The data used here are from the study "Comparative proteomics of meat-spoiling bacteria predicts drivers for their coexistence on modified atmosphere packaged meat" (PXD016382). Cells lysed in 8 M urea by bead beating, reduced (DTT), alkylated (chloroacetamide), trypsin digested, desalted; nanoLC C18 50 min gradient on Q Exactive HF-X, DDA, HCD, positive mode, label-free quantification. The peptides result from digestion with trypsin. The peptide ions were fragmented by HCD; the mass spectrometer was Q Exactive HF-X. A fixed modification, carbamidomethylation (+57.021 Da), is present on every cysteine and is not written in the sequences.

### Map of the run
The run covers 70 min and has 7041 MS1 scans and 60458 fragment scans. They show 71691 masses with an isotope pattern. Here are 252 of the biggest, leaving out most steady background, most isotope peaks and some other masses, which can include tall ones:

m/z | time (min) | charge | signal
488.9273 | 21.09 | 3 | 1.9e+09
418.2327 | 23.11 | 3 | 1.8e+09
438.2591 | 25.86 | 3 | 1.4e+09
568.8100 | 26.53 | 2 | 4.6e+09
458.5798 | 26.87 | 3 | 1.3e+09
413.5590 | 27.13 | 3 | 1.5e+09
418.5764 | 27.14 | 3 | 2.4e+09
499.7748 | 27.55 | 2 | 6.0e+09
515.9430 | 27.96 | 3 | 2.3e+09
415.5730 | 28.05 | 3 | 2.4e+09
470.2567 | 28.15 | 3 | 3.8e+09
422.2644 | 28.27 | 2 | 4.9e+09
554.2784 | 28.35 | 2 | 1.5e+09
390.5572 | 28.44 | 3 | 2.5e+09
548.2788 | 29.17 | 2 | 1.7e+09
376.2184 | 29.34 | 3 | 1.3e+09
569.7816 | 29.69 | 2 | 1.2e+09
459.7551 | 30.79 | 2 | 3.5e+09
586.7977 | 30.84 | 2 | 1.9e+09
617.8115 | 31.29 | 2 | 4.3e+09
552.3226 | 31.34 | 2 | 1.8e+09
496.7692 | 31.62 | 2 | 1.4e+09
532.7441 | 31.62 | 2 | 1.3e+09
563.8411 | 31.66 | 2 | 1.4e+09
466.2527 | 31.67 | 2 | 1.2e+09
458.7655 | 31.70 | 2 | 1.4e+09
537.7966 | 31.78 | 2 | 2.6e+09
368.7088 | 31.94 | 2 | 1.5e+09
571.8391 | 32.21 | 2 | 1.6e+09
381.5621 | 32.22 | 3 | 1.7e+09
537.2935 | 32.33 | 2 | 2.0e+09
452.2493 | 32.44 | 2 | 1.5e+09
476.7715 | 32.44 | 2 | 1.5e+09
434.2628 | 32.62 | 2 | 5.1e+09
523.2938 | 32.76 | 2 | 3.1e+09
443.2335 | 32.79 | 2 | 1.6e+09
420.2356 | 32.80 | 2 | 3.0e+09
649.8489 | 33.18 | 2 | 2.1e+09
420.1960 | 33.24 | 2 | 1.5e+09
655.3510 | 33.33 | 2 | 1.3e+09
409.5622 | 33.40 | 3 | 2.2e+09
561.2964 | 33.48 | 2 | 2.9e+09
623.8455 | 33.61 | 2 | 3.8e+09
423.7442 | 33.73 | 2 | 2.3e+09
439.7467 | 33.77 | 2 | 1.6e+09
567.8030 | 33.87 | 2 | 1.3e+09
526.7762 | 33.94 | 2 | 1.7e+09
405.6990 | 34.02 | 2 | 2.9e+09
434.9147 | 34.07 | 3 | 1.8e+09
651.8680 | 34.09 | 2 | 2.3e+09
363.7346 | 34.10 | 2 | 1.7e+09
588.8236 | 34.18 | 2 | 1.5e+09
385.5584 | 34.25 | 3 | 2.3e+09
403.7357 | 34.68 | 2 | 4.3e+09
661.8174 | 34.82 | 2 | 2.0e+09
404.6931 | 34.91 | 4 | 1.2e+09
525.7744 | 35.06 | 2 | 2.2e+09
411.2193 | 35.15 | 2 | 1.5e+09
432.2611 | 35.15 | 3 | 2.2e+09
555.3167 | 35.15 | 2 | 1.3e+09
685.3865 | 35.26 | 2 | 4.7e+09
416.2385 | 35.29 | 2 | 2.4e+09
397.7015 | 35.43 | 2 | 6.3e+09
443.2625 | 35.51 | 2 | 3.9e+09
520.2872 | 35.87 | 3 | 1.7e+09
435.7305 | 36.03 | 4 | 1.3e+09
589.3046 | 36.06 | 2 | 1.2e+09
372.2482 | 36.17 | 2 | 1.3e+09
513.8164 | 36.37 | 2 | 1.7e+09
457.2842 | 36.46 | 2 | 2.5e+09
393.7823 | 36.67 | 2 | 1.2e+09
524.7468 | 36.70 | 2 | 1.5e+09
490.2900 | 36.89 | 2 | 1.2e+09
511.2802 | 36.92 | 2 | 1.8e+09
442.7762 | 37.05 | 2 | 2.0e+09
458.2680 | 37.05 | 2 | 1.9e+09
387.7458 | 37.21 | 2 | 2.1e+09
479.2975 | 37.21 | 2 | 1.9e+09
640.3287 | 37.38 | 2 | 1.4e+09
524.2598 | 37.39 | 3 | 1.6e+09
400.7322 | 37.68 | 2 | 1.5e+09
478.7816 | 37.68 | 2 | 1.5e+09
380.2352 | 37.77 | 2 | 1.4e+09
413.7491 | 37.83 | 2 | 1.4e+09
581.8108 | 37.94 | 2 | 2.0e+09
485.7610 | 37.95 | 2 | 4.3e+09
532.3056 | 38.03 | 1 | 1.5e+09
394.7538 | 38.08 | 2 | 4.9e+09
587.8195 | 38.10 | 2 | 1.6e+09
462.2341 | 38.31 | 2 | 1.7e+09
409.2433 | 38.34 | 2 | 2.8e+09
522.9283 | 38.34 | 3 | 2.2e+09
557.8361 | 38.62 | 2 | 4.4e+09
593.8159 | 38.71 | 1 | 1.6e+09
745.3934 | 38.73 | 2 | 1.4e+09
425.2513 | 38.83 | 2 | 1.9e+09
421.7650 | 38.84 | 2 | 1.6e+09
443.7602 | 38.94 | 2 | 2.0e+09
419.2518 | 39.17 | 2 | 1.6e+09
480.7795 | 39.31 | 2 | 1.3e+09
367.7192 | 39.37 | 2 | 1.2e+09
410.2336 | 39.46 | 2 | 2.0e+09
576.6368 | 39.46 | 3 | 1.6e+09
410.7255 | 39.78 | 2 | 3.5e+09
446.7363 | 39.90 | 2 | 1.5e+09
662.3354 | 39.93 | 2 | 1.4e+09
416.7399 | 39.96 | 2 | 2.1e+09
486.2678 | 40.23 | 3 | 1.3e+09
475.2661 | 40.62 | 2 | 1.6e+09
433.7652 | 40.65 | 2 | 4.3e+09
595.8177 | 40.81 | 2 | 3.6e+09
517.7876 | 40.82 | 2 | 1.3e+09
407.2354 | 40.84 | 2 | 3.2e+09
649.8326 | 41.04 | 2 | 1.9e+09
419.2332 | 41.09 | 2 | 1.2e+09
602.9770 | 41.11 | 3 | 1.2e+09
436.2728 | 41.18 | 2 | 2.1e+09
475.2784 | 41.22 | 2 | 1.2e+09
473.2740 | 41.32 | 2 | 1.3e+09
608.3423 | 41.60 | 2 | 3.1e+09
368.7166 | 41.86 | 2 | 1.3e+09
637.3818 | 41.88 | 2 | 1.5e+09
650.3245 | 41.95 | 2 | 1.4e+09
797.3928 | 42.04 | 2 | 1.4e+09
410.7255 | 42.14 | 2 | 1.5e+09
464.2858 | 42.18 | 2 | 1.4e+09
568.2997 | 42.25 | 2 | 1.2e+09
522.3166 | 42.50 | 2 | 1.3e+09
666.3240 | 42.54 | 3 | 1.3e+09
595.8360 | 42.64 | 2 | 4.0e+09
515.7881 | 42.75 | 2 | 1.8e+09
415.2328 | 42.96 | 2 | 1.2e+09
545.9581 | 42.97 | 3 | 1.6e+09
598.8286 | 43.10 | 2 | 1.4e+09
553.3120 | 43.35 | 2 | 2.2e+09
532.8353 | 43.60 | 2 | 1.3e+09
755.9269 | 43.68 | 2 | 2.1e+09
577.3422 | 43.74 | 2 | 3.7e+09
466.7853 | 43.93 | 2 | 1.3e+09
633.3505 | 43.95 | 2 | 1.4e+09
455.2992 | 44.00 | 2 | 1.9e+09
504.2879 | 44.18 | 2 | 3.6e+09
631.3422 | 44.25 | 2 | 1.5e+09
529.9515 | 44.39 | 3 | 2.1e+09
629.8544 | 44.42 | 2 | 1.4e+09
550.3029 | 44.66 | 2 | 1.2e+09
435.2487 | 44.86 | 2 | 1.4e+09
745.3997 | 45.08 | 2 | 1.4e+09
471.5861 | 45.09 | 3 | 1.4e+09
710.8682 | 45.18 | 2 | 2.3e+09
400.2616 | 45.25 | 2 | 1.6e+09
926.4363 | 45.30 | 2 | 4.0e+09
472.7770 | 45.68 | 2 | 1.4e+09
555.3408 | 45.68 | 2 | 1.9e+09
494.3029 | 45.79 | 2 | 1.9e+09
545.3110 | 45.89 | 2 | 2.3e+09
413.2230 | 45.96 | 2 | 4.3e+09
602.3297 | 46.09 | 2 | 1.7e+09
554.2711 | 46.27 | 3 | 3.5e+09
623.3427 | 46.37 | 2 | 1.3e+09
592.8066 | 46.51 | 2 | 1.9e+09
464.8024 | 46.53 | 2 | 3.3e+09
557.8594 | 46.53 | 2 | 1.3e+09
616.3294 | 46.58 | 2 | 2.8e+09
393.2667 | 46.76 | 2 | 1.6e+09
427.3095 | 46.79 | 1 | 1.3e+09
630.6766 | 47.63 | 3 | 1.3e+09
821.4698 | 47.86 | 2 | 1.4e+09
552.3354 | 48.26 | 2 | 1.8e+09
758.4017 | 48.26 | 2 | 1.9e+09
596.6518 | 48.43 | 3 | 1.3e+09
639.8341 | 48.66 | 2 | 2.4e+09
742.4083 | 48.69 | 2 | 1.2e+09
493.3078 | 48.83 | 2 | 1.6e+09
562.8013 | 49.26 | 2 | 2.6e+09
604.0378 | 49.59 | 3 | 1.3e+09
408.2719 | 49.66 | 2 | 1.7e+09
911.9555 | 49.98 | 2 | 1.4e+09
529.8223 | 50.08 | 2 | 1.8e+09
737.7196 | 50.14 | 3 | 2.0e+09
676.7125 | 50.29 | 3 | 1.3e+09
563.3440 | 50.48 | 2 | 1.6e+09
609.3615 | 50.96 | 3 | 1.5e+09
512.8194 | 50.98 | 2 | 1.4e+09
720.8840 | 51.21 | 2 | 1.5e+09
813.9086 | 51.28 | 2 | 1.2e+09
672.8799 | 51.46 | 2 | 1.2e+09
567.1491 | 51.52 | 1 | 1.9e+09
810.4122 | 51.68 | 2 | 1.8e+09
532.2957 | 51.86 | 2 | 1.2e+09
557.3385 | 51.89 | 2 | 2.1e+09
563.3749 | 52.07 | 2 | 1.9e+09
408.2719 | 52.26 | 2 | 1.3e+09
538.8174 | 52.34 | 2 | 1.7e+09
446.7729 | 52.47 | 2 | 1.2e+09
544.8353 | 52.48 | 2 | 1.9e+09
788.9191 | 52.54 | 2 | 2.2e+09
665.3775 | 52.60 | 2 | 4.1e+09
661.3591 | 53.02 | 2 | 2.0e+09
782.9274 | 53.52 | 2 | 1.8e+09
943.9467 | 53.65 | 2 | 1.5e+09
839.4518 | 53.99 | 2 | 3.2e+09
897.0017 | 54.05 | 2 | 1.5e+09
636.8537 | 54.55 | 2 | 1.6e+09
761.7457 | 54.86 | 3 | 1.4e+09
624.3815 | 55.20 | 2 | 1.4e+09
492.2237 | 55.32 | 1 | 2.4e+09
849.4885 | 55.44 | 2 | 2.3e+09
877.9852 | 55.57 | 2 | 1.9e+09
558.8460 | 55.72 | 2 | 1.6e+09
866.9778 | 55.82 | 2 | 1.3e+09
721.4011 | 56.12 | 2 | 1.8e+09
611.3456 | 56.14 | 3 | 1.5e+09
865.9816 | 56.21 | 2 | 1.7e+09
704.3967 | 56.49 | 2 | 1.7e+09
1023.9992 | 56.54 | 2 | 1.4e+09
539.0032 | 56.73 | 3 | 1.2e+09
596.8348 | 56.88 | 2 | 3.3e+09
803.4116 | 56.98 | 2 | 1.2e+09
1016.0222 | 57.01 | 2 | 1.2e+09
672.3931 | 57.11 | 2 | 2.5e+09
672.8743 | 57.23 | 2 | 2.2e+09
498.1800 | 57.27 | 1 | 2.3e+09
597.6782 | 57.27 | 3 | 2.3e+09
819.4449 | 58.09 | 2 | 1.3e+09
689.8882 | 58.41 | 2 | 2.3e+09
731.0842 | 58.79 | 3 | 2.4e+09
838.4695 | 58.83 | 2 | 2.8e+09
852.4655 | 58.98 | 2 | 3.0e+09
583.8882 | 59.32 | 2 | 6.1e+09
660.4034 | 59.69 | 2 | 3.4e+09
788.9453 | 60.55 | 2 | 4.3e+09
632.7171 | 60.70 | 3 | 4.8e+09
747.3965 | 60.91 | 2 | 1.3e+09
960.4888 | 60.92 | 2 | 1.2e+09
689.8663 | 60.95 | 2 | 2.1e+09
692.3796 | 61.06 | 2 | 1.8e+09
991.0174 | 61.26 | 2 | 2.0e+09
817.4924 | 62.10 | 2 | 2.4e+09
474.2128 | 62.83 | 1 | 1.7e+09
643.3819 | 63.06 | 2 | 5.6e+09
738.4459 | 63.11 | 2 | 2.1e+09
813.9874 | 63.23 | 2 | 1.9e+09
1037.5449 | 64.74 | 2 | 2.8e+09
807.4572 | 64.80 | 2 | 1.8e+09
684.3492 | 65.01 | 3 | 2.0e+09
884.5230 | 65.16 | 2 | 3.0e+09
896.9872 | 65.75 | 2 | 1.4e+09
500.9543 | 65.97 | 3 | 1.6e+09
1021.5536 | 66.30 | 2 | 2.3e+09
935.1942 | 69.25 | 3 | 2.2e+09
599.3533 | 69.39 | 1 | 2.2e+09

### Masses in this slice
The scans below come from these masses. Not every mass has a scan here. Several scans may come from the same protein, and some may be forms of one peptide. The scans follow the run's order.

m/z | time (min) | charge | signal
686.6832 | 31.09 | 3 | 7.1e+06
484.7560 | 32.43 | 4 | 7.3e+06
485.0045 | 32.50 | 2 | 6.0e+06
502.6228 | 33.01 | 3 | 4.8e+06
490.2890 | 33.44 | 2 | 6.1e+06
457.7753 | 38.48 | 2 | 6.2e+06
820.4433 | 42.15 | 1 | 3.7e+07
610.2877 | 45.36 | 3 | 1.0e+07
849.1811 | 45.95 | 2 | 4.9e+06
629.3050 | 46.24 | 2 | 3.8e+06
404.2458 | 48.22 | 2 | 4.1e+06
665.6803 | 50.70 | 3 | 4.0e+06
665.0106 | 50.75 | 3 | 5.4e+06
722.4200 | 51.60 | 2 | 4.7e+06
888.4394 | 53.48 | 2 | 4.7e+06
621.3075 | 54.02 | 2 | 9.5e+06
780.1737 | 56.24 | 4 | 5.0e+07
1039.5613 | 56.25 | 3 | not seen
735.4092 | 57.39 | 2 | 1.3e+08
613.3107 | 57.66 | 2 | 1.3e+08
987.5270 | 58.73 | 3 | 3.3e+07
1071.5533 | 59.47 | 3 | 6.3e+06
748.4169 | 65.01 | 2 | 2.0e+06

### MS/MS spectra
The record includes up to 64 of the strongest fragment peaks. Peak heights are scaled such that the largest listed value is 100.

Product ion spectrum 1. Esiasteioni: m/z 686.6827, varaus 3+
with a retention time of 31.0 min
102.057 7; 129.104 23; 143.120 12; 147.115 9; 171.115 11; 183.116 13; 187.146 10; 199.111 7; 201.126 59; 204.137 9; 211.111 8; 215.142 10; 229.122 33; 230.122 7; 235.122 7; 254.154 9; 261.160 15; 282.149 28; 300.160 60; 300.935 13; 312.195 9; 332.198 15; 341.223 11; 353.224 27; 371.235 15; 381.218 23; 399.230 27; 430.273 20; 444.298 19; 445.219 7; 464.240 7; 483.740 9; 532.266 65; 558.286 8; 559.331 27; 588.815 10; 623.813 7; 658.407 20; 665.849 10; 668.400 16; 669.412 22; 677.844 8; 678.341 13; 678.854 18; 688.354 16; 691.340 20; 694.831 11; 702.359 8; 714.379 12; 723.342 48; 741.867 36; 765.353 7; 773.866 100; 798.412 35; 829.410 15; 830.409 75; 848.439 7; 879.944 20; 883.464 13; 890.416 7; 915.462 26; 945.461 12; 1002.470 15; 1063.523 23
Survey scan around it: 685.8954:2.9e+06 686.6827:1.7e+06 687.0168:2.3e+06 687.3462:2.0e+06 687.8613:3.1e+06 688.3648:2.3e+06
What each peak is: y1 at 147.12 | y2 at 204.14 | y3 at 261.16 | y4 at 332.20 | y7 at 678.34 | y9 at 890.42 | y15(2+) at 694.83 | y16(2+) at 723.34 | y17(2+) at 773.87 | y18(2+) at 830.41 | y19(2+) at 879.94 | y20(2+) at 915.46 | b2 at 229.12 | b3 at 300.16 | b4 at 399.23 | y1-18 at 129.10 | y16-64(2+) at 691.34 | y17-64(2+) at 741.87 | y17-17(2+) at 765.35 | y18-64(2+) at 798.41 | y20-64(2+) at 883.46 | b2-18 at 211.11 | b3-18 at 282.15 | b4-18 at 381.22 | a1 at 102.06 | a2 at 201.13 | a4 at 371.24 | internal VA-28 at 143.12 | internal VA at 171.12 | internal IT-28 at 187.15 | internal IT at 215.14 | b2+i at 230.12
Top candidate: EVAVITGGNGGGRPDM(+15.99)AQAGGK
Confidence in the match: 0.99
Lower-ranked matches: n/a

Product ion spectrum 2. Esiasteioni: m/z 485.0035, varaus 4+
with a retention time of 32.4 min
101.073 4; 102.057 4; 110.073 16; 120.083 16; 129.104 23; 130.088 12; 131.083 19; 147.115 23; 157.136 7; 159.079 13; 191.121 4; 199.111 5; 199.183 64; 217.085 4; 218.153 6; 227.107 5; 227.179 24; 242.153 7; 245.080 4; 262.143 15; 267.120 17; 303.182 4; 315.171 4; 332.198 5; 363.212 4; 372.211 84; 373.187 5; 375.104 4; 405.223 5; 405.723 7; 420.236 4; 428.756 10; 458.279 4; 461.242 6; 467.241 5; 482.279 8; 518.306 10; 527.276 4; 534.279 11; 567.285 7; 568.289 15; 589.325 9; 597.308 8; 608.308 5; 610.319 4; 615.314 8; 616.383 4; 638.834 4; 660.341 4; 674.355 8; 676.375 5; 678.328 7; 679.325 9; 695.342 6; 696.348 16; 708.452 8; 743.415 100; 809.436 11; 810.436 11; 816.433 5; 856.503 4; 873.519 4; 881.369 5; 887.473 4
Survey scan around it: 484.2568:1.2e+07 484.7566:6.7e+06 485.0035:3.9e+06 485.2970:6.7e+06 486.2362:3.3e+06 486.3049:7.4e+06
What each peak is: y1 at 147.12 | y2 at 218.15 | y4 at 461.24 | y6 at 660.34 | y8 at 816.43 | y9 at 887.47 | y17(3+) at 608.31 | b12(2+) at 638.83 | b13(2+) at 674.36 | y1-18 at 129.10 | y1-17 at 130.09 | a2 at 157.14 | imm. Q at 101.07 | imm. E at 102.06 | imm. H at 110.07 | imm. F at 120.08
Top candidate: LADHTQVFHAGVAQNEAK selected as M+1
Confidence in the match: 0.90
Lower-ranked matches: n/a

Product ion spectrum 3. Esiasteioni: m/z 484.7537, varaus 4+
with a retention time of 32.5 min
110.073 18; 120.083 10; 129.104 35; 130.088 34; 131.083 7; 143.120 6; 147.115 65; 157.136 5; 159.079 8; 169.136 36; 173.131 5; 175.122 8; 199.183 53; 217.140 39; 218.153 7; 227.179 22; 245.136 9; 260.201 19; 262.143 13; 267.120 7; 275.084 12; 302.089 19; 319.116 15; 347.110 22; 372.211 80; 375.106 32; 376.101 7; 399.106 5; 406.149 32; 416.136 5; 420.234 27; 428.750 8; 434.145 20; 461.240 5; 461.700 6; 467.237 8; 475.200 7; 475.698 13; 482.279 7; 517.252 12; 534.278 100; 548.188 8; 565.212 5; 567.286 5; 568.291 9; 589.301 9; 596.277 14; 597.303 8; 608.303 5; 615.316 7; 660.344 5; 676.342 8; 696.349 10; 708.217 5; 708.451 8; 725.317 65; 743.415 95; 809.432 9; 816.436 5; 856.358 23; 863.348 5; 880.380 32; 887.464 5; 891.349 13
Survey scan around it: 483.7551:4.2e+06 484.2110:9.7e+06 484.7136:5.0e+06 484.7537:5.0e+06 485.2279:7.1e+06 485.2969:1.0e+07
What each peak is: y1 at 147.12 | y2 at 218.15 | y4 at 461.24 | y5 at 589.30 | y6 at 660.34 | y8 at 816.44 | y9 at 887.46 | y17(3+) at 608.30 | b17(3+) at 597.30 | y1-18 at 129.10 | y1-17 at 130.09 | a2 at 157.14 | imm. H at 110.07 | imm. F at 120.08
Top candidate: LADHTQVFHAGVAQNEAK
Confidence in the match: 0.90
Lower-ranked matches: n/a

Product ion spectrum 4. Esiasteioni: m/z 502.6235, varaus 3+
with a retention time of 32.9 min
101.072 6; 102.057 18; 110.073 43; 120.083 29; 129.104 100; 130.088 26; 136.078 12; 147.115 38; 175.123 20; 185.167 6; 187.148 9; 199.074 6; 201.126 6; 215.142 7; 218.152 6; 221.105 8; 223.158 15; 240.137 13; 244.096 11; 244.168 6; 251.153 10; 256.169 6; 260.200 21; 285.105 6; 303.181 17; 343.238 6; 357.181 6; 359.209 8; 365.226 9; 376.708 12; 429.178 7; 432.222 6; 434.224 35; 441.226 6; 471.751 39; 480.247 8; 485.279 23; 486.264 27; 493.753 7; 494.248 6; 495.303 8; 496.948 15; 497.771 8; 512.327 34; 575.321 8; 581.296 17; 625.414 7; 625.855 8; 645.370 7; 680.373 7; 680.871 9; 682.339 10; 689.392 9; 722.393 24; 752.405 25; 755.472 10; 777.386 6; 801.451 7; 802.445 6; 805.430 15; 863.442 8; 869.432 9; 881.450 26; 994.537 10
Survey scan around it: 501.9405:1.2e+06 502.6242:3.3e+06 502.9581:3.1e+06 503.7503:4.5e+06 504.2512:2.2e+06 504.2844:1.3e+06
What each peak is: y1 at 147.12 | y2 at 218.15 | y3 at 365.23 | y4 at 480.25 | y7 at 752.41 | y7(2+) at 376.71 | y8 at 881.45 | y8(2+) at 441.23 | y9 at 994.54 | y9(2+) at 497.77 | y13(2+) at 689.39 | b5 at 512.33 | b6 at 625.41 | b13(2+) at 680.37 | y1-18 at 129.10 | y1-17 at 130.09 | y2-17 at 201.13 | y8-18 at 863.44 | y8-18(2+) at 432.22 | y13-17(2+) at 680.87 | b2-17 at 240.14 | b5-17 at 495.30 | precursor-17(3+) at 496.95 | internal AAL at 256.17 | imm. Q at 101.07 | imm. E at 102.06 | imm. F at 120.08
Top candidate: KQAALIEGSKDFAK
Confidence in the match: 0.90
Lower-ranked matches: n/a

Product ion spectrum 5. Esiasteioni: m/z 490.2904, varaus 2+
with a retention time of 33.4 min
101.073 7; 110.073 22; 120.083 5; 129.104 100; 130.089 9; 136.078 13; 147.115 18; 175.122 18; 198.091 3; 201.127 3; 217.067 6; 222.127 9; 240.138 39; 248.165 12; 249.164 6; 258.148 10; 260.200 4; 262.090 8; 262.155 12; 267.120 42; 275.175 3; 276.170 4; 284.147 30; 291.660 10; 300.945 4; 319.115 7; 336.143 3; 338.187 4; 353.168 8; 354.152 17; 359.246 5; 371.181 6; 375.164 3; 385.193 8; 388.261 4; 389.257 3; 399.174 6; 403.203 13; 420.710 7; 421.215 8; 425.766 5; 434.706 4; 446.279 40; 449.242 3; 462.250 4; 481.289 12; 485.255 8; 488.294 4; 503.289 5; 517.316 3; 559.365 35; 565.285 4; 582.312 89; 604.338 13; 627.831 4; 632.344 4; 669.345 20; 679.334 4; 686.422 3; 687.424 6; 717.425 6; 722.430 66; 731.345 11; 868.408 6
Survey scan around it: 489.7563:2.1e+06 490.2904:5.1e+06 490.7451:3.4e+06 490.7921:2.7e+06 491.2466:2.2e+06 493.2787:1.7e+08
What each peak is: y1 at 175.12 | y3 at 359.25 | y4 at 446.28 | y5 at 559.37 | y6 at 722.43 | y7(2+) at 425.77 | b2 at 258.15 | b3 at 421.22 | b2-18 at 240.14 | b3-18 at 403.20 | precursor-18(2+) at 481.29 | imm. Y at 136.08
Top candidate: EKYISALR
Confidence in the match: 0.99
Lower-ranked matches: n/a

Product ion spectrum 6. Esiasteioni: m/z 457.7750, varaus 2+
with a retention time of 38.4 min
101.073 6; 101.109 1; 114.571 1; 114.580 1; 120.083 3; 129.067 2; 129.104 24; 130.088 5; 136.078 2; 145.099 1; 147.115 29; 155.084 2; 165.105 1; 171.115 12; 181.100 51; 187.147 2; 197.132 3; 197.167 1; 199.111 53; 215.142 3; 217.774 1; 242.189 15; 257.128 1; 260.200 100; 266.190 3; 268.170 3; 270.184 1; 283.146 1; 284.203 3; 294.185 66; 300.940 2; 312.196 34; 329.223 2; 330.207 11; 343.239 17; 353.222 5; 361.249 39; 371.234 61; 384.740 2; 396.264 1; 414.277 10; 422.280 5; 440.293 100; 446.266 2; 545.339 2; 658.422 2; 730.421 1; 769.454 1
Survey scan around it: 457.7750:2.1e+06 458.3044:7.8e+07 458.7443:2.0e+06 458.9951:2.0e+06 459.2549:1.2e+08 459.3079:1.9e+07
What each peak is: y1 at 147.12 | y4 at 446.27 | y5 at 545.34 | y6 at 658.42 | b2 at 129.07 | b3 at 257.13 | y1-18 at 129.10 | y1-17 at 130.09 | y3-18 at 371.23 | y7-17 at 769.45 | y7-18(2+) at 384.74 | a2 at 101.07 | imm. K at 101.11
Top candidate: GAQLVGLEK
Confidence in the match: 0.70
Lower-ranked matches: GAQLVGELK, 0.05

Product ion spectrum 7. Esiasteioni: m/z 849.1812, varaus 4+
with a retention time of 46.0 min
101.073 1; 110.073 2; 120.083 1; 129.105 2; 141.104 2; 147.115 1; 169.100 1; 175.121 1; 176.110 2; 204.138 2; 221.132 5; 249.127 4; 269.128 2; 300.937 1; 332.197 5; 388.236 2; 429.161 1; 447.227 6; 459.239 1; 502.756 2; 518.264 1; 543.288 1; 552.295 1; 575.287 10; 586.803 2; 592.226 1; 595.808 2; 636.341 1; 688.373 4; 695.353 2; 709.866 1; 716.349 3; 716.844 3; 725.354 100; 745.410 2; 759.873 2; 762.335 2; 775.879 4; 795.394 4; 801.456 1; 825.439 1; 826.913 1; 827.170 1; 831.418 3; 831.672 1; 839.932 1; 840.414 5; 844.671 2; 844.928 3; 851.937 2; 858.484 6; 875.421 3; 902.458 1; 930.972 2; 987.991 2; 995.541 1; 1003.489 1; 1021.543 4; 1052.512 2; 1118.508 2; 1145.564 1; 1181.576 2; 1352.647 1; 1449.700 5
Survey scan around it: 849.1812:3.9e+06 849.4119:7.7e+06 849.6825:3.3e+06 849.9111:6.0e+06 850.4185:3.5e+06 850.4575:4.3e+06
What each peak is: y1 at 175.12 | y4 at 388.24 | y8 at 858.48 | y9 at 995.54 | y13(2+) at 695.35 | y14(2+) at 759.87 | y16(2+) at 851.94 | y18(2+) at 930.97 | y19(2+) at 987.99 | y20(2+) at 1052.51 | y22(2+) at 1145.56 | b2 at 169.10 | b8(2+) at 459.24 | b9(2+) at 502.76 | b10(2+) at 552.30 | b11(2+) at 595.81 | b13(2+) at 709.87 | b15(2+) at 795.39 | b17(2+) at 902.46 | b10-18(2+) at 543.29 | b11-18(2+) at 586.80 | b12-18(2+) at 636.34 | a2 at 141.10 | precursor-17(4+) at 844.67 | imm. Q at 101.07 | imm. H at 110.07 | precursor-17(4+)+i at 844.93
Top candidate: APQQQNLHSVSVENGTLAEGSSYHLEIDAAAR selected as M+1
Confidence in the match: 0.99
Lower-ranked matches: n/a

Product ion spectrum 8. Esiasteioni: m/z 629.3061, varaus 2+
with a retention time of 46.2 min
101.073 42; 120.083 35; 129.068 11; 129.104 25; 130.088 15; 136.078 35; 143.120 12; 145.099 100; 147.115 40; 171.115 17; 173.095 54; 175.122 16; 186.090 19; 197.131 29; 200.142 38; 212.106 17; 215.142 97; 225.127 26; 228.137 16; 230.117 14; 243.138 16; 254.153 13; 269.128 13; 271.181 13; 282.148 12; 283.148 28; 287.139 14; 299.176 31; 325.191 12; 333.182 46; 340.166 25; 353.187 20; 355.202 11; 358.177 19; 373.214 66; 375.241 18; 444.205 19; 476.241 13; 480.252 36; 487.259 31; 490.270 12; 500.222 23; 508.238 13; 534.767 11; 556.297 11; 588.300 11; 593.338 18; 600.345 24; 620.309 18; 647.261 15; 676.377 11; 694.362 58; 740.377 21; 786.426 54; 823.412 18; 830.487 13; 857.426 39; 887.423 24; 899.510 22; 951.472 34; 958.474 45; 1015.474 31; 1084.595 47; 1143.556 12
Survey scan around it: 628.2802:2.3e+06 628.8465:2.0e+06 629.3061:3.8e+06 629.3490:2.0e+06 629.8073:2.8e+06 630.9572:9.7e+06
What each peak is: y1 at 147.12 | y3 at 333.18 | y4 at 480.25 | y5 at 593.34 | y6 at 740.38 | y7(2+) at 444.21 | y9 at 1015.47 | y9(2+) at 508.24 | b2 at 243.14 | y1-18 at 129.10 | y1-17 at 130.09 | y6-64 at 676.38 | y7-64 at 823.41 | y9-64 at 951.47 | y9-64(2+) at 476.24 | b2-18 at 225.13 | b3-18 at 282.15 | b4-18 at 353.19 | b5-18 at 500.22 | b6-18 at 647.26 | a2 at 215.14 | imm. F at 120.08
Top candidate: ELGAM(+15.99)M(+15.99)LFGEK
Confidence in the match: 0.99
Lower-ranked matches: n/a
Probable co-eluting peptide: TAGGAIWLNPEK, 2+, precursor 628.85. Ions: b2 at 173.10 | b3 at 230.12 | b4 at 287.14 | b5 at 358.18 | y3 at 373.21 | y4 at 487.26 | y5 at 600.35 | y6 at 786.43 | y7 at 899.51 | y10 at 1084.60

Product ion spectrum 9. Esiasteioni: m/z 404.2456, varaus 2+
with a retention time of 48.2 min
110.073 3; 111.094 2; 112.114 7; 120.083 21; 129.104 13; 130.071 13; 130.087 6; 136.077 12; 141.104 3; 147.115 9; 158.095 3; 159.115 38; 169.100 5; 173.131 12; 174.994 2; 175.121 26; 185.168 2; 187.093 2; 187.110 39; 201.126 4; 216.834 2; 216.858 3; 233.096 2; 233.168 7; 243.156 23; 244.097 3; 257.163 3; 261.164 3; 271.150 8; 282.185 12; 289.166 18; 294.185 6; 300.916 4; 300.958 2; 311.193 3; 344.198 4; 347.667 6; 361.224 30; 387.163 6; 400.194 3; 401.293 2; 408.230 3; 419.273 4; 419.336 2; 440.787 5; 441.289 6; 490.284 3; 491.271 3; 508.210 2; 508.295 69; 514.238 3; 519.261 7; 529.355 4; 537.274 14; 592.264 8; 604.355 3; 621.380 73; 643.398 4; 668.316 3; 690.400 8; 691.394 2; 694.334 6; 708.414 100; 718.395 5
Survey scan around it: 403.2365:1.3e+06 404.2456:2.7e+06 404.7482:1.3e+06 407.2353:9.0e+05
What each peak is: y1 at 175.12 | y3 at 361.22 | y4 at 508.30 | y5 at 621.38 | y5(2+) at 311.19 | y6 at 708.41 | b2 at 187.11 | y1-17 at 158.10 | y2-17 at 257.16 | y3-17 at 344.20 | y4-18 at 490.28 | y4-17 at 491.27 | y5-17 at 604.36 | y6-18 at 690.40 | b2-18 at 169.10 | b3-18 at 282.19 | a2 at 159.12 | internal SL-28 at 173.13 | internal SL at 201.13 | internal LF-28 at 233.17 | internal LF at 261.16 | imm. F at 120.08
Top candidate: VSLFSVR
Confidence in the match: 0.90
Lower-ranked matches: n/a

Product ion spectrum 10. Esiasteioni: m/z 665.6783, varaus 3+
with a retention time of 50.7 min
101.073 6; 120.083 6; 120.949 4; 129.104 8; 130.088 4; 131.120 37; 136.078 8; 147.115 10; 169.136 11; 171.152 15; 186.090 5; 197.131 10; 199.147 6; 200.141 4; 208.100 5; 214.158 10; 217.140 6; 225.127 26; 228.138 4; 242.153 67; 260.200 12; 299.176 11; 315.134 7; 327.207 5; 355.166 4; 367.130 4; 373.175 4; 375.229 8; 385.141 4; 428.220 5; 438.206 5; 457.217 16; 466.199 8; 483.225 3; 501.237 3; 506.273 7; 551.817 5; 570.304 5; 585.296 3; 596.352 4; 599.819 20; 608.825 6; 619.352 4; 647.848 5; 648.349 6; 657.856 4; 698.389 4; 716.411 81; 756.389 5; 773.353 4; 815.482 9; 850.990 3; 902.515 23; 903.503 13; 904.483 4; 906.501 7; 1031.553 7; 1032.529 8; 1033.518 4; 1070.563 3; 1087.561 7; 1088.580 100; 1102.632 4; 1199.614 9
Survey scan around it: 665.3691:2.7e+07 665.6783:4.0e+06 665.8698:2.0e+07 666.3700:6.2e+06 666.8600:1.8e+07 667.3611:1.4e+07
What each peak is: y1 at 147.12 | y6 at 596.35 | y7 at 756.39 | b2 at 199.15 | b3 at 327.21 | y1-18 at 129.10 | y1-17 at 130.09 | a2 at 171.15 | imm. Q at 101.07 | imm. F at 120.08 | imm. Y at 136.08
Top candidate: VVQVGDYSLEFCGGVHVK selected as M+2
Confidence in the match: 0.65
Lower-ranked matches: n/a

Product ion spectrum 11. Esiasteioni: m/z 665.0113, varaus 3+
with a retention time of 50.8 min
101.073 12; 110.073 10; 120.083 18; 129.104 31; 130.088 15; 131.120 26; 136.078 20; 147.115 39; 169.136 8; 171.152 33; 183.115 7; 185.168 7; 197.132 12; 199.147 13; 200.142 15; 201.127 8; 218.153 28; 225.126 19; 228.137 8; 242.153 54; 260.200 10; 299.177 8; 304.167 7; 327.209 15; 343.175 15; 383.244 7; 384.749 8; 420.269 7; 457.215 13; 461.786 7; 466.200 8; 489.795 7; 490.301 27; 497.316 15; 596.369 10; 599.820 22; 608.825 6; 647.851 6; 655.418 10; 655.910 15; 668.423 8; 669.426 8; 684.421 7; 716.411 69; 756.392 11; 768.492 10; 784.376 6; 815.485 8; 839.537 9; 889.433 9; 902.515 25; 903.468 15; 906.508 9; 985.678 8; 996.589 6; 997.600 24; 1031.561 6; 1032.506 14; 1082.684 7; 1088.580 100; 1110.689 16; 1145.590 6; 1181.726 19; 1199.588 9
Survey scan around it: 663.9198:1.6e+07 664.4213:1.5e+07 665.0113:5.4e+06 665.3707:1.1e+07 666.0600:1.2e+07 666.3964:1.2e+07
What each peak is: y1 at 147.12 | y3 at 383.24 | y7 at 756.39 | y8 at 903.47 | y9 at 1032.51 | y10 at 1145.59 | y14(2+) at 784.38 | b2 at 199.15 | b3 at 327.21 | y1-18 at 129.10 | y1-17 at 130.09 | y16-17(2+) at 889.43 | a2 at 171.15 | imm. Q at 101.07 | imm. H at 110.07 | imm. F at 120.08 | imm. Y at 136.08
Top candidate: VVQVGDYSLEFCGGVHVK
Confidence in the match: 0.99
Lower-ranked matches: n/a
Probable co-eluting peptide: IQGESVPLMDIK, 2+, precursor 665.37. Ions: b2 at 242.15 | y2 at 260.20 | b3 at 299.18 | y6 at 716.41 | y7 at 815.49 | y8 at 902.52 | y9 at 1031.56 | y10 at 1088.58

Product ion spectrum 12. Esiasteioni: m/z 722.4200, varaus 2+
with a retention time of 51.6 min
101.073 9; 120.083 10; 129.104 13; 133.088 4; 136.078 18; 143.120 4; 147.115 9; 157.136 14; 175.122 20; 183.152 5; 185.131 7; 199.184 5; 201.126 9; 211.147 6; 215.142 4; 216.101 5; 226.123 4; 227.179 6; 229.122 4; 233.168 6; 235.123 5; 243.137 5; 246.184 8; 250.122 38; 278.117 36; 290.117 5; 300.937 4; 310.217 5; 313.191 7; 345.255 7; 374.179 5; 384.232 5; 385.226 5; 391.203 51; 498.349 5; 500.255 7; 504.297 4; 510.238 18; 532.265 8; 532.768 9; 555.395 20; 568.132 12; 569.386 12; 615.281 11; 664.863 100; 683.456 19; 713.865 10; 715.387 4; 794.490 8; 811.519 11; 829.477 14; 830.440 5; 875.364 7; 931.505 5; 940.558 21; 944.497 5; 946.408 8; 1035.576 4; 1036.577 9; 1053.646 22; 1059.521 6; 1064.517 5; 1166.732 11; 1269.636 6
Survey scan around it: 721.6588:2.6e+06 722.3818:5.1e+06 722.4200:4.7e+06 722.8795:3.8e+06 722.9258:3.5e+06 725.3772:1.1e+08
What each peak is: y1 at 147.12 | y2 at 246.18 | y3 at 345.26 | y5 at 555.40 | y7 at 683.46 | y8 at 811.52 | y9 at 940.56 | y10 at 1053.65 | y11 at 1166.73 | b2 at 278.12 | b3 at 391.20 | y1-18 at 129.10 | y8-17 at 794.49 | b3-17 at 374.18 | a2 at 250.12 | internal GAP at 226.12 | internal PIV at 310.22 | imm. Q at 101.07 | imm. Y at 136.08
Top candidate: NYLLEQGAPIVVK
Confidence in the match: 0.90
Lower-ranked matches: n/a
Probable co-eluting peptide: DLRDDMEAPLLR, 2+, precursor 722.38. Ions: y1 at 175.12 | b2 at 229.12 | b3 at 385.23 | y4 at 498.35 | b4 at 500.26 | y5 at 569.39 | b5 at 615.28 | y7 at 829.48 | b7 at 875.36 | y8 at 944.50 | b8 at 946.41 | b11 at 1269.64

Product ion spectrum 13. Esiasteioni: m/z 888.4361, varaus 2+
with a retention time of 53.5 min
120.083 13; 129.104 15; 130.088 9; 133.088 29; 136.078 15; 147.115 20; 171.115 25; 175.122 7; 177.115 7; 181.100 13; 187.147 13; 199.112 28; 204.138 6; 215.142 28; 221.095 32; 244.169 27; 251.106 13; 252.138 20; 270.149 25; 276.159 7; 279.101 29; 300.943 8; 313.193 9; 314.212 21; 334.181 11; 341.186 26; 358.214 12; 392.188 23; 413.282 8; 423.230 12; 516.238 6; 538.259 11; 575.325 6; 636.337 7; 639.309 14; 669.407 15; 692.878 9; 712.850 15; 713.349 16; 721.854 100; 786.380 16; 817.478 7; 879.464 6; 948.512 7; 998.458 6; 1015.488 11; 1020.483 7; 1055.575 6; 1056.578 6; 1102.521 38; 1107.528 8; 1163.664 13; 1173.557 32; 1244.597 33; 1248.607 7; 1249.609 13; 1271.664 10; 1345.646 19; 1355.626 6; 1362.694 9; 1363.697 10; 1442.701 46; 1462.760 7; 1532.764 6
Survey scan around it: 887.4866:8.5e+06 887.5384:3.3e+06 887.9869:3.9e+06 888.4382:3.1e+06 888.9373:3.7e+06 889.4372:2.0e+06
What each peak is: y1 at 147.12 | y2 at 276.16 | y3 at 423.23 | y4 at 538.26 | y5 at 639.31 | y6 at 786.38 | y8 at 1015.49 | y9 at 1102.52 | y10 at 1173.56 | y11 at 1244.60 | y12 at 1345.65 | y13 at 1442.70 | y13(2+) at 721.85 | b2 at 221.10 | b3 at 334.18 | y1-18 at 129.10 | y1-17 at 130.09 | y8-17 at 998.46 | y13-18(2+) at 712.85 | internal GI at 171.12 | internal PT-18 at 181.10 | internal PT at 199.11 | internal PTA-18 at 252.14 | internal PTA at 270.15 | internal PTAA at 341.19 | imm. F at 120.08 | imm. Y at 136.08 | y13-18(2+)+i at 713.35
Top candidate: YGIPTAASQTFTDFEK
Confidence in the match: 0.90
Lower-ranked matches: n/a

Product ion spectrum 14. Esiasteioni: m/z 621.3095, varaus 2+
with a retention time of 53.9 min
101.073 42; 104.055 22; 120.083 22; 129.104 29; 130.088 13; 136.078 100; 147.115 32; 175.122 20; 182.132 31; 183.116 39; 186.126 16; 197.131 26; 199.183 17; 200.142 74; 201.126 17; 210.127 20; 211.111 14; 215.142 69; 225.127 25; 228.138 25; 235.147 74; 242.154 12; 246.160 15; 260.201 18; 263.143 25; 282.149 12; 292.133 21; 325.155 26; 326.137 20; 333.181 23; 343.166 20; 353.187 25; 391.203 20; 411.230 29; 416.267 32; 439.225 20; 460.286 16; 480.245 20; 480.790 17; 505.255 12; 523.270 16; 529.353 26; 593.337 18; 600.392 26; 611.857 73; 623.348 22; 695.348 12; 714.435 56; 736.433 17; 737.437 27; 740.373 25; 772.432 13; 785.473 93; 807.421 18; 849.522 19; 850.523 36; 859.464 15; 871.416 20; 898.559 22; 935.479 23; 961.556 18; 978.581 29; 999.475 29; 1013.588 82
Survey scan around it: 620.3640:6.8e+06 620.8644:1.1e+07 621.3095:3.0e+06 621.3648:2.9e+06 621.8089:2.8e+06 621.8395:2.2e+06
Compared with scan 8, the neutral mass is about 15.99 Da lighter. The peaks in common include that scan's y1, y3, y5 and y6. Moved by the same mass: that scan's y9 to 999.48.
What each peak is: y1 at 147.12 | y3 at 333.18 | y5 at 593.34 | y6 at 740.37 | y7 at 871.42 | y9 at 999.48 | y1-18 at 129.10 | y1-17 at 130.09 | y7-64 at 807.42 | y9-64 at 935.48 | b2-18 at 225.13 | b3-18 at 282.15 | b4-18 at 353.19 | a2 at 215.14 | imm. M at 104.06 | imm. F at 120.08
Top candidate: ELGAMM(+15.99)LFGEK
Confidence in the match: 0.95
Lower-ranked matches: n/a
Probable co-eluting peptide: QVDIANALGIAR, 2+, precursor 620.87. Ions: y1 at 175.12 | b2 at 228.14 | y2 at 246.16 | b3 at 343.17 | y4 at 416.27 | y5 at 529.35 | y6 at 600.39 | y7 at 714.44 | y8 at 785.47 | y9 at 898.56 | y10 at 1013.59

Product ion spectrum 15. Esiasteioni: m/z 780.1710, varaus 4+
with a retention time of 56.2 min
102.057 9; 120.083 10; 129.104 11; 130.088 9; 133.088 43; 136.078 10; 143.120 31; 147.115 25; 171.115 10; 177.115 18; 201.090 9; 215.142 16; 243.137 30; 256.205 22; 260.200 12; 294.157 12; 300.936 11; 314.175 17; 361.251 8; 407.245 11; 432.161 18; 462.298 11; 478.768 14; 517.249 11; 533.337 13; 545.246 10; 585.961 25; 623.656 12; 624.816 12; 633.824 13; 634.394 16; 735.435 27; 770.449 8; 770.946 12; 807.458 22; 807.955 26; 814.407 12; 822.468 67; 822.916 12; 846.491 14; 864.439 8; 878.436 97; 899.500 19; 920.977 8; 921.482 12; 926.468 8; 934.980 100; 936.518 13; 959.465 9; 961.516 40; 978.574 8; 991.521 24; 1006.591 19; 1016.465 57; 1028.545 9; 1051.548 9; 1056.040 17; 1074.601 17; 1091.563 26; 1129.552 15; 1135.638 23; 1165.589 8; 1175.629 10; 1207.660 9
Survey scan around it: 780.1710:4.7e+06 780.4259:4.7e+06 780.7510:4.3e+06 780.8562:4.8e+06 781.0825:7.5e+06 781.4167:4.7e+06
What each peak is: y1 at 147.12 | y2 at 260.20 | y3 at 361.25 | y4 at 462.30 | y5 at 533.34 | y7 at 735.44 | y8 at 822.47 | y10 at 1006.59 | y11 at 1135.64 | b9(2+) at 478.77 | b15(2+) at 814.41 | b16(2+) at 878.44 | b16(3+) at 585.96 | b17(2+) at 934.98 | b17(3+) at 623.66 | b18(2+) at 991.52 | b19(2+) at 1056.04 | b20(2+) at 1091.56 | y1-18 at 129.10 | y1-17 at 130.09 | b17-17(2+) at 926.47 | internal AV-28 at 143.12 | internal AV at 171.12 | internal EA at 201.09 | internal TL at 215.14 | internal IE at 243.14 | internal IEA at 314.18 | imm. E at 102.06 | imm. Y at 136.08
Top candidate: RIEAVTSQAAYAHDNQLIEALSTTATTLK selected as M+1
Confidence in the match: 0.99
Lower-ranked matches: n/a

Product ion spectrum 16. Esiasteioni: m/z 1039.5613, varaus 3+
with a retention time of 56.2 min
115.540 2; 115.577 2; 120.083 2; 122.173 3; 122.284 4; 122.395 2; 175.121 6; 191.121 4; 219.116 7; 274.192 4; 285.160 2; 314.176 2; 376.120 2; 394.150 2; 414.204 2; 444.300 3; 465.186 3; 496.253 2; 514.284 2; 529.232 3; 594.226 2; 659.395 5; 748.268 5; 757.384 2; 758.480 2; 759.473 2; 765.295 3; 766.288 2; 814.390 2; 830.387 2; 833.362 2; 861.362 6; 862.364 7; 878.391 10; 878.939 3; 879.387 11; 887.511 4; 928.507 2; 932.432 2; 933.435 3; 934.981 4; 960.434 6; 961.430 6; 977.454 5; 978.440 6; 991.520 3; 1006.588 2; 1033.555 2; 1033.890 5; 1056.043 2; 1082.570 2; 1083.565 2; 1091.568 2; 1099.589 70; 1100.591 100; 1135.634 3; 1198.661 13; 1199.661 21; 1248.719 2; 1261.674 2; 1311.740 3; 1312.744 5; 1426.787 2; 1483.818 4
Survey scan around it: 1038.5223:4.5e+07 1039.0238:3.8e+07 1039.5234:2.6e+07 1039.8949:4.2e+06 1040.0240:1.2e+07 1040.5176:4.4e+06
What each peak is: y10 at 1006.59 | y11 at 1135.63 | y12 at 1248.72 | y17(2+) at 928.51 | b10(2+) at 514.28 | b12 at 1261.67 | b14(2+) at 757.38 | b15(2+) at 814.39 | b17(2+) at 934.98 | b18(2+) at 991.52 | b19(2+) at 1056.04 | b20(2+) at 1091.57 | b3-18(2+) at 191.12 | b20-18(2+) at 1082.57 | precursor-18(3+) at 1033.56 | precursor-17(3+) at 1033.89
Top candidate: RIEAVTSQAAYAHDNQLIEALSTTATTLK
Confidence in the match: 0.90
Lower-ranked matches: n/a
Probable co-eluting peptide: AFMDEGNLVPDEVTNGIVR, 2+, precursor 1038.52. Ions: y1 at 175.12 | b2 at 219.12 | y2 at 274.19 | y4 at 444.30 | b4 at 465.19 | b5 at 594.23 | y6 at 659.40 | b7 at 765.30 | y8 at 887.51 | b9 at 977.45 | y10 at 1099.59 | y11 at 1198.66 | y12 at 1311.74

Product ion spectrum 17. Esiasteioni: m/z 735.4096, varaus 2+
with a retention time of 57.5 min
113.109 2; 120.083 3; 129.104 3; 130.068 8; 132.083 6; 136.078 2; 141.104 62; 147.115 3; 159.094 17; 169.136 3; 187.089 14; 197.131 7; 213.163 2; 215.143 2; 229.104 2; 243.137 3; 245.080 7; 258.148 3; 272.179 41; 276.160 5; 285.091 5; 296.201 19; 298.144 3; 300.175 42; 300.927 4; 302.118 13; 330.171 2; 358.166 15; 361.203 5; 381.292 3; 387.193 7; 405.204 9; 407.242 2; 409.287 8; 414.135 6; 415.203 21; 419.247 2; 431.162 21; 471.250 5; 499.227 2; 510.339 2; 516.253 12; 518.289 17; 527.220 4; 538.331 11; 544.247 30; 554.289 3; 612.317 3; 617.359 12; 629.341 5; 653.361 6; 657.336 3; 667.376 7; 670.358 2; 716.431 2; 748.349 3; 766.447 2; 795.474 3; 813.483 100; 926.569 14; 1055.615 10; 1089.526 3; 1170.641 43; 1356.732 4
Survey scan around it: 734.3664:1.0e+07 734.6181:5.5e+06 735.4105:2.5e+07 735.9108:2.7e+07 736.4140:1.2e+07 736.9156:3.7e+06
What each peak is: y1 at 147.12 | y2 at 276.16 | y3 at 405.20 | y4 at 518.29 | y5 at 617.36 | y6 at 716.43 | y7 at 813.48 | y7(2+) at 407.24 | y8 at 926.57 | y9 at 1055.62 | y10 at 1170.64 | y11 at 1356.73 | b2 at 300.18 | b3 at 415.20 | b4 at 544.25 | b5 at 657.34 | y1-18 at 129.10 | y2-18 at 258.15 | y3-18 at 387.19 | y7-18 at 795.47 | y11-17(2+) at 670.36 | a2 at 272.18 | a4 at 516.25 | a5 at 629.34 | internal PV-28 at 169.14 | internal PV at 197.13 | internal VI at 213.16 | internal EI-28 at 215.14 | internal EI at 243.14 | internal DE at 245.08 | internal PVV at 296.20 | internal WD at 302.12 | internal DEI at 358.17 | internal IPVV at 409.29 | internal WDE at 431.16 | internal VIEE at 471.25 | internal PVVIE at 538.33 | internal PVVIEE at 667.38 | imm. W at 159.09
Top candidate: IWDEIPVVIEEK
Confidence in the match: 0.99
Lower-ranked matches: n/a

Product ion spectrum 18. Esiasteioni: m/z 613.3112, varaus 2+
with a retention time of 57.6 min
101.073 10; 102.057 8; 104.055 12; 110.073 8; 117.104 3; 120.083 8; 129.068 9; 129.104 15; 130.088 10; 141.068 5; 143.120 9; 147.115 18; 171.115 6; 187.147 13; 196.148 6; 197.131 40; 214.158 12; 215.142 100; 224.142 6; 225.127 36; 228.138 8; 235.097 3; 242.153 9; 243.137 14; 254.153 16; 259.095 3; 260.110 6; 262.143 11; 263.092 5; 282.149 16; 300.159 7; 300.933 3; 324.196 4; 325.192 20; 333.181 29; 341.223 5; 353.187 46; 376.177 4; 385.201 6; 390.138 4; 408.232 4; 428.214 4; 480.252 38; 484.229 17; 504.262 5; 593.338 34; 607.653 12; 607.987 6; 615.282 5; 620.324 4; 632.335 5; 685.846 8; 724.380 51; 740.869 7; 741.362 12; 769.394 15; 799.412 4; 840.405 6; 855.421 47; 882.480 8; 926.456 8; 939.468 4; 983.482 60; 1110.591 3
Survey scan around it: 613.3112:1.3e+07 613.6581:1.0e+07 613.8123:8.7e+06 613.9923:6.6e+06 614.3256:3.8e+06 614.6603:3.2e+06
Against scan 14, this peptide measures about 16.00 Da lighter. Shared peaks include scan 14's y1, y3 and y5. Moved by the same mass: that scan's y6 to 724.38, y7 to 855.42, y9 to 983.48.
What each peak is: y1 at 147.12 | y3 at 333.18 | y4 at 480.25 | y5 at 593.34 | y6 at 724.38 | y7 at 855.42 | y7(2+) at 428.21 | y8 at 926.46 | y9 at 983.48 | b2 at 243.14 | b3 at 300.16 | y1-18 at 129.10 | y1-17 at 130.09 | b2-18 at 225.13 | b3-18 at 282.15 | b4-18 at 353.19 | b5-18 at 484.23 | a1 at 102.06 | a2 at 215.14 | internal GA-28 at 101.07 | internal GA at 129.07 | internal LG-28 at 143.12 | internal LG at 171.12 | internal MM-28 at 235.10 | internal LGA at 242.15 | internal GAM at 260.11 | internal MM at 263.09 | internal MML at 376.18 | imm. M at 104.06 | imm. F at 120.08
Top candidate: ELGAMMLFGEK
Confidence in the match: 0.99
Lower-ranked matches: n/a

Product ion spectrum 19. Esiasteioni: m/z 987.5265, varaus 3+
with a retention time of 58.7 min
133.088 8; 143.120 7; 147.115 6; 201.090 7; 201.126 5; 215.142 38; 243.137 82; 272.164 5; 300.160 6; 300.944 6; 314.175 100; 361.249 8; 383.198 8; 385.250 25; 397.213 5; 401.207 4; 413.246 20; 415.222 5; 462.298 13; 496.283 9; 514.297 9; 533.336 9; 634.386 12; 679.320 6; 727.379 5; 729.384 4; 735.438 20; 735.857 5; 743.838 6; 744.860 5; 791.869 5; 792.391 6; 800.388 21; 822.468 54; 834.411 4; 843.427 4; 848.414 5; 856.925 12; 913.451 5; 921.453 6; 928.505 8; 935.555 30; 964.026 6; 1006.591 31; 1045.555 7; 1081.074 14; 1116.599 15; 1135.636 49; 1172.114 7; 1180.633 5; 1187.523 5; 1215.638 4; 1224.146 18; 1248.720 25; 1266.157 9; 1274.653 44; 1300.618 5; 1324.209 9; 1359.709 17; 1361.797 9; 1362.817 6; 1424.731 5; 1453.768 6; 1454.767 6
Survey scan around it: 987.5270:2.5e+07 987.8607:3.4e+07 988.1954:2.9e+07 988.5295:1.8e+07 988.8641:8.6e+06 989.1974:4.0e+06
Against scan 16, the neutral mass is about 156.10 Da lighter. The peaks in common include scan 16's y10, y11, y12 and y17(2+). Moved by the same mass, divided by the ion's charge: that scan's b17(2+) to 856.93 (b16(2+) here).
What each peak is: y1 at 147.12 | y3 at 361.25 | y4 at 462.30 | y5 at 533.34 | y6 at 634.39 | y7 at 735.44 | y8 at 822.47 | y9 at 935.56 | y10 at 1006.59 | y11 at 1135.64 | y12 at 1248.72 | y13 at 1361.80 | y17(2+) at 928.51 | y18(2+) at 964.03 | y19(2+) at 1045.56 | y20(2+) at 1081.07 | y21(2+) at 1116.60 | y22(2+) at 1180.63 | y23(2+) at 1224.15 | y24(2+) at 1274.65 | y25(2+) at 1324.21 | y26(2+) at 1359.71 | b2 at 243.14 | b3 at 314.18 | b4 at 413.25 | b5 at 514.30 | b7 at 729.38 | b15(2+) at 800.39 | b16(2+) at 856.93 | y22-17(2+) at 1172.11 | y23-17(2+) at 1215.64 | y24-17(2+) at 1266.16 | b5-18 at 496.28 | b15-17(2+) at 791.87 | b16-17(2+) at 848.41 | a2 at 215.14 | a4 at 385.25 | internal EA at 201.09 | internal VT at 201.13 | internal AVT at 272.16 | internal EAV at 300.16 | internal EAVT at 401.21
Top candidate: IEAVTSQAAYAHDNQLIEALSTTATTLK
Confidence in the match: 0.99
Lower-ranked matches: n/a

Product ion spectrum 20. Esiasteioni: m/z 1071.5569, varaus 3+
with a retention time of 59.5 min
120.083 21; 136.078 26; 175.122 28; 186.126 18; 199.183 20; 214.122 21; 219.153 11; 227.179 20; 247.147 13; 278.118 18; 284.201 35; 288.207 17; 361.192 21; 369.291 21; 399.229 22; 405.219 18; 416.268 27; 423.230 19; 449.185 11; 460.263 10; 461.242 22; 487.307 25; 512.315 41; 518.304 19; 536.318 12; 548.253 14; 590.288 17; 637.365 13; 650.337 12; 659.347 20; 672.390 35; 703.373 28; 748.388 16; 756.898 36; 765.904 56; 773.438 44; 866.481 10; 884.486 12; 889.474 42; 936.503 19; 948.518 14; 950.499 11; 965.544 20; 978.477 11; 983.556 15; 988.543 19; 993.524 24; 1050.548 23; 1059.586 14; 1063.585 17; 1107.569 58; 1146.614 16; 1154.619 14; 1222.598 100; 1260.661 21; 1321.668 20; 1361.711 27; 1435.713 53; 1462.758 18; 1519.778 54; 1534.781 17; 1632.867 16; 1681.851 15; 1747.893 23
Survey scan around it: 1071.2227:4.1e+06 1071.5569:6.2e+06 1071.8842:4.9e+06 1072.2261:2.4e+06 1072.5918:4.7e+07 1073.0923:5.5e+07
What each peak is: none
Top candidate: no confident match

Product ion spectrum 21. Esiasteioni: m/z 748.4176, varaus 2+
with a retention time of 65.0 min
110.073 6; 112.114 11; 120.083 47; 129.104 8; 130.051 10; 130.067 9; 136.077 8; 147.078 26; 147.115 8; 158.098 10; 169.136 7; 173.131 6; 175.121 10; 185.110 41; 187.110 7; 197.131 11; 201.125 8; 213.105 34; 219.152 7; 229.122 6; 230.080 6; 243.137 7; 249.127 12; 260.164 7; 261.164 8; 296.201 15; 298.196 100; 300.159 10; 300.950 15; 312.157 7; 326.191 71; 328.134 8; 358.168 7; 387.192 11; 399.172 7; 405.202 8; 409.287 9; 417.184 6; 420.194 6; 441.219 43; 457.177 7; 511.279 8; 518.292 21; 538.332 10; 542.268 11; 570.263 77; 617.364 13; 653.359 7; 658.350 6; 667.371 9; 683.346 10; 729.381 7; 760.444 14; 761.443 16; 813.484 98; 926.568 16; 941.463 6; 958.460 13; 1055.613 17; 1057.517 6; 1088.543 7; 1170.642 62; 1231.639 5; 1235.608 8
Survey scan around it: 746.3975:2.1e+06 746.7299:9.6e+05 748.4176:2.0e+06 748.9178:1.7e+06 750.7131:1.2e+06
Against scan 17, the neutral mass is about 26.02 Da heavier. Recurring here: scan 17's y1, y3, y4, y5, y7, y8, y9 and y10. Moved by the same mass: that scan's b2 to 326.19, b3 to 441.22, b4 to 570.26, b5 to 683.35.
What each peak is: y1 at 147.12 | y3 at 405.20 | y4 at 518.29 | y5 at 617.36 | y7 at 813.48 | y8 at 926.57 | y9 at 1055.61 | y10 at 1170.64 | b2 at 326.19 | b3 at 441.22 | b4 at 570.26 | b5 at 683.35 | y1-18 at 129.10 | y3-18 at 387.19 | a1 at 112.11 | a2 at 298.20 | a4 at 542.27 | internal PV-28 at 169.14 | internal PV at 197.13 | internal EI at 243.14 | internal PVV at 296.20 | internal DEI at 358.17 | internal IPVV at 409.29 | internal PVVIE at 538.33 | internal PVVIEE at 667.37
Top candidate: (+26.02)-IWDEIPVVIEEK
Confidence in the match: 0.85
Lower-ranked matches: n/a

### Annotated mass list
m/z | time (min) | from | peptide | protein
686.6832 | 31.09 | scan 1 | EVAVITGGNGGGRPDM(+15.99)AQAGGK | alaS
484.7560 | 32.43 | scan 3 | LADHTQVFHAGVAQNEAK | purD
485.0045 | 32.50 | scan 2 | LADHTQVFHAGVAQNEAK selected as M+1 | purD
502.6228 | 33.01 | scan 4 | KQAALIEGSKDFAK | purD
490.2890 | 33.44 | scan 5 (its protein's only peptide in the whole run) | EKYISALR | Trep_Strep domain-containing protein (A0A291KE14) (rests on one peptide)
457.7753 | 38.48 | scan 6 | GAQLVGLEK (uncertain) | purD, if the peptide is right
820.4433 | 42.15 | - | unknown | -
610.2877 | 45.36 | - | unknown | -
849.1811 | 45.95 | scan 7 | APQQQNLHSVSVENGTLAEGSSYHLEIDAAAR selected as M+1 | alaS
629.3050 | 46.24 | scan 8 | ELGAM(+15.99)M(+15.99)LFGEK | alaS
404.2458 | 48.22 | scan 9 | VSLFSVR | purD
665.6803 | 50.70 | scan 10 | VVQVGDYSLEFCGGVHVK selected as M+2 (uncertain) | alaS, if the peptide is right
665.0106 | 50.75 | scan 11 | VVQVGDYSLEFCGGVHVK | alaS
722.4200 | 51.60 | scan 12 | NYLLEQGAPIVVK | purD
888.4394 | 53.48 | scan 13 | YGIPTAASQTFTDFEK | purD
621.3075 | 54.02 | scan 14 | ELGAMM(+15.99)LFGEK | alaS
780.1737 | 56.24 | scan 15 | RIEAVTSQAAYAHDNQLIEALSTTATTLK selected as M+1 | alaS
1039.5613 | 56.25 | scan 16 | RIEAVTSQAAYAHDNQLIEALSTTATTLK | alaS
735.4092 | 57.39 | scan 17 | IWDEIPVVIEEK | alaS
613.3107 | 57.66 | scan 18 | ELGAMMLFGEK | alaS
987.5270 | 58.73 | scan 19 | IEAVTSQAAYAHDNQLIEALSTTATTLK | alaS
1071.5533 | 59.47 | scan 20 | unknown | -
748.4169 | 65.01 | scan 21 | (+26.02)-IWDEIPVVIEEK | alaS

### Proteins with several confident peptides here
- Scans 1, 7, 8, 11, 14, 15, 16, 17, 18, 19 and 21: 7 peptides of Alanine--tRNA ligase (alaS, A0A1D2KAI1). These scans cover residues 532-563, 626-637, 644-654, 661-678, 700-728 and 842-863 of its 881 residues. Scan 10 may belong here too.
- Scans 2, 3, 4, 9, 12 and 13: 5 peptides of Phosphoribosylamine--glycine ligase (purD, A0A1D2LE71). These scans cover residues 95-108, 114-129, 132-144, 354-371 and 380-386 of its 435 residues. Scan 6 may belong here too.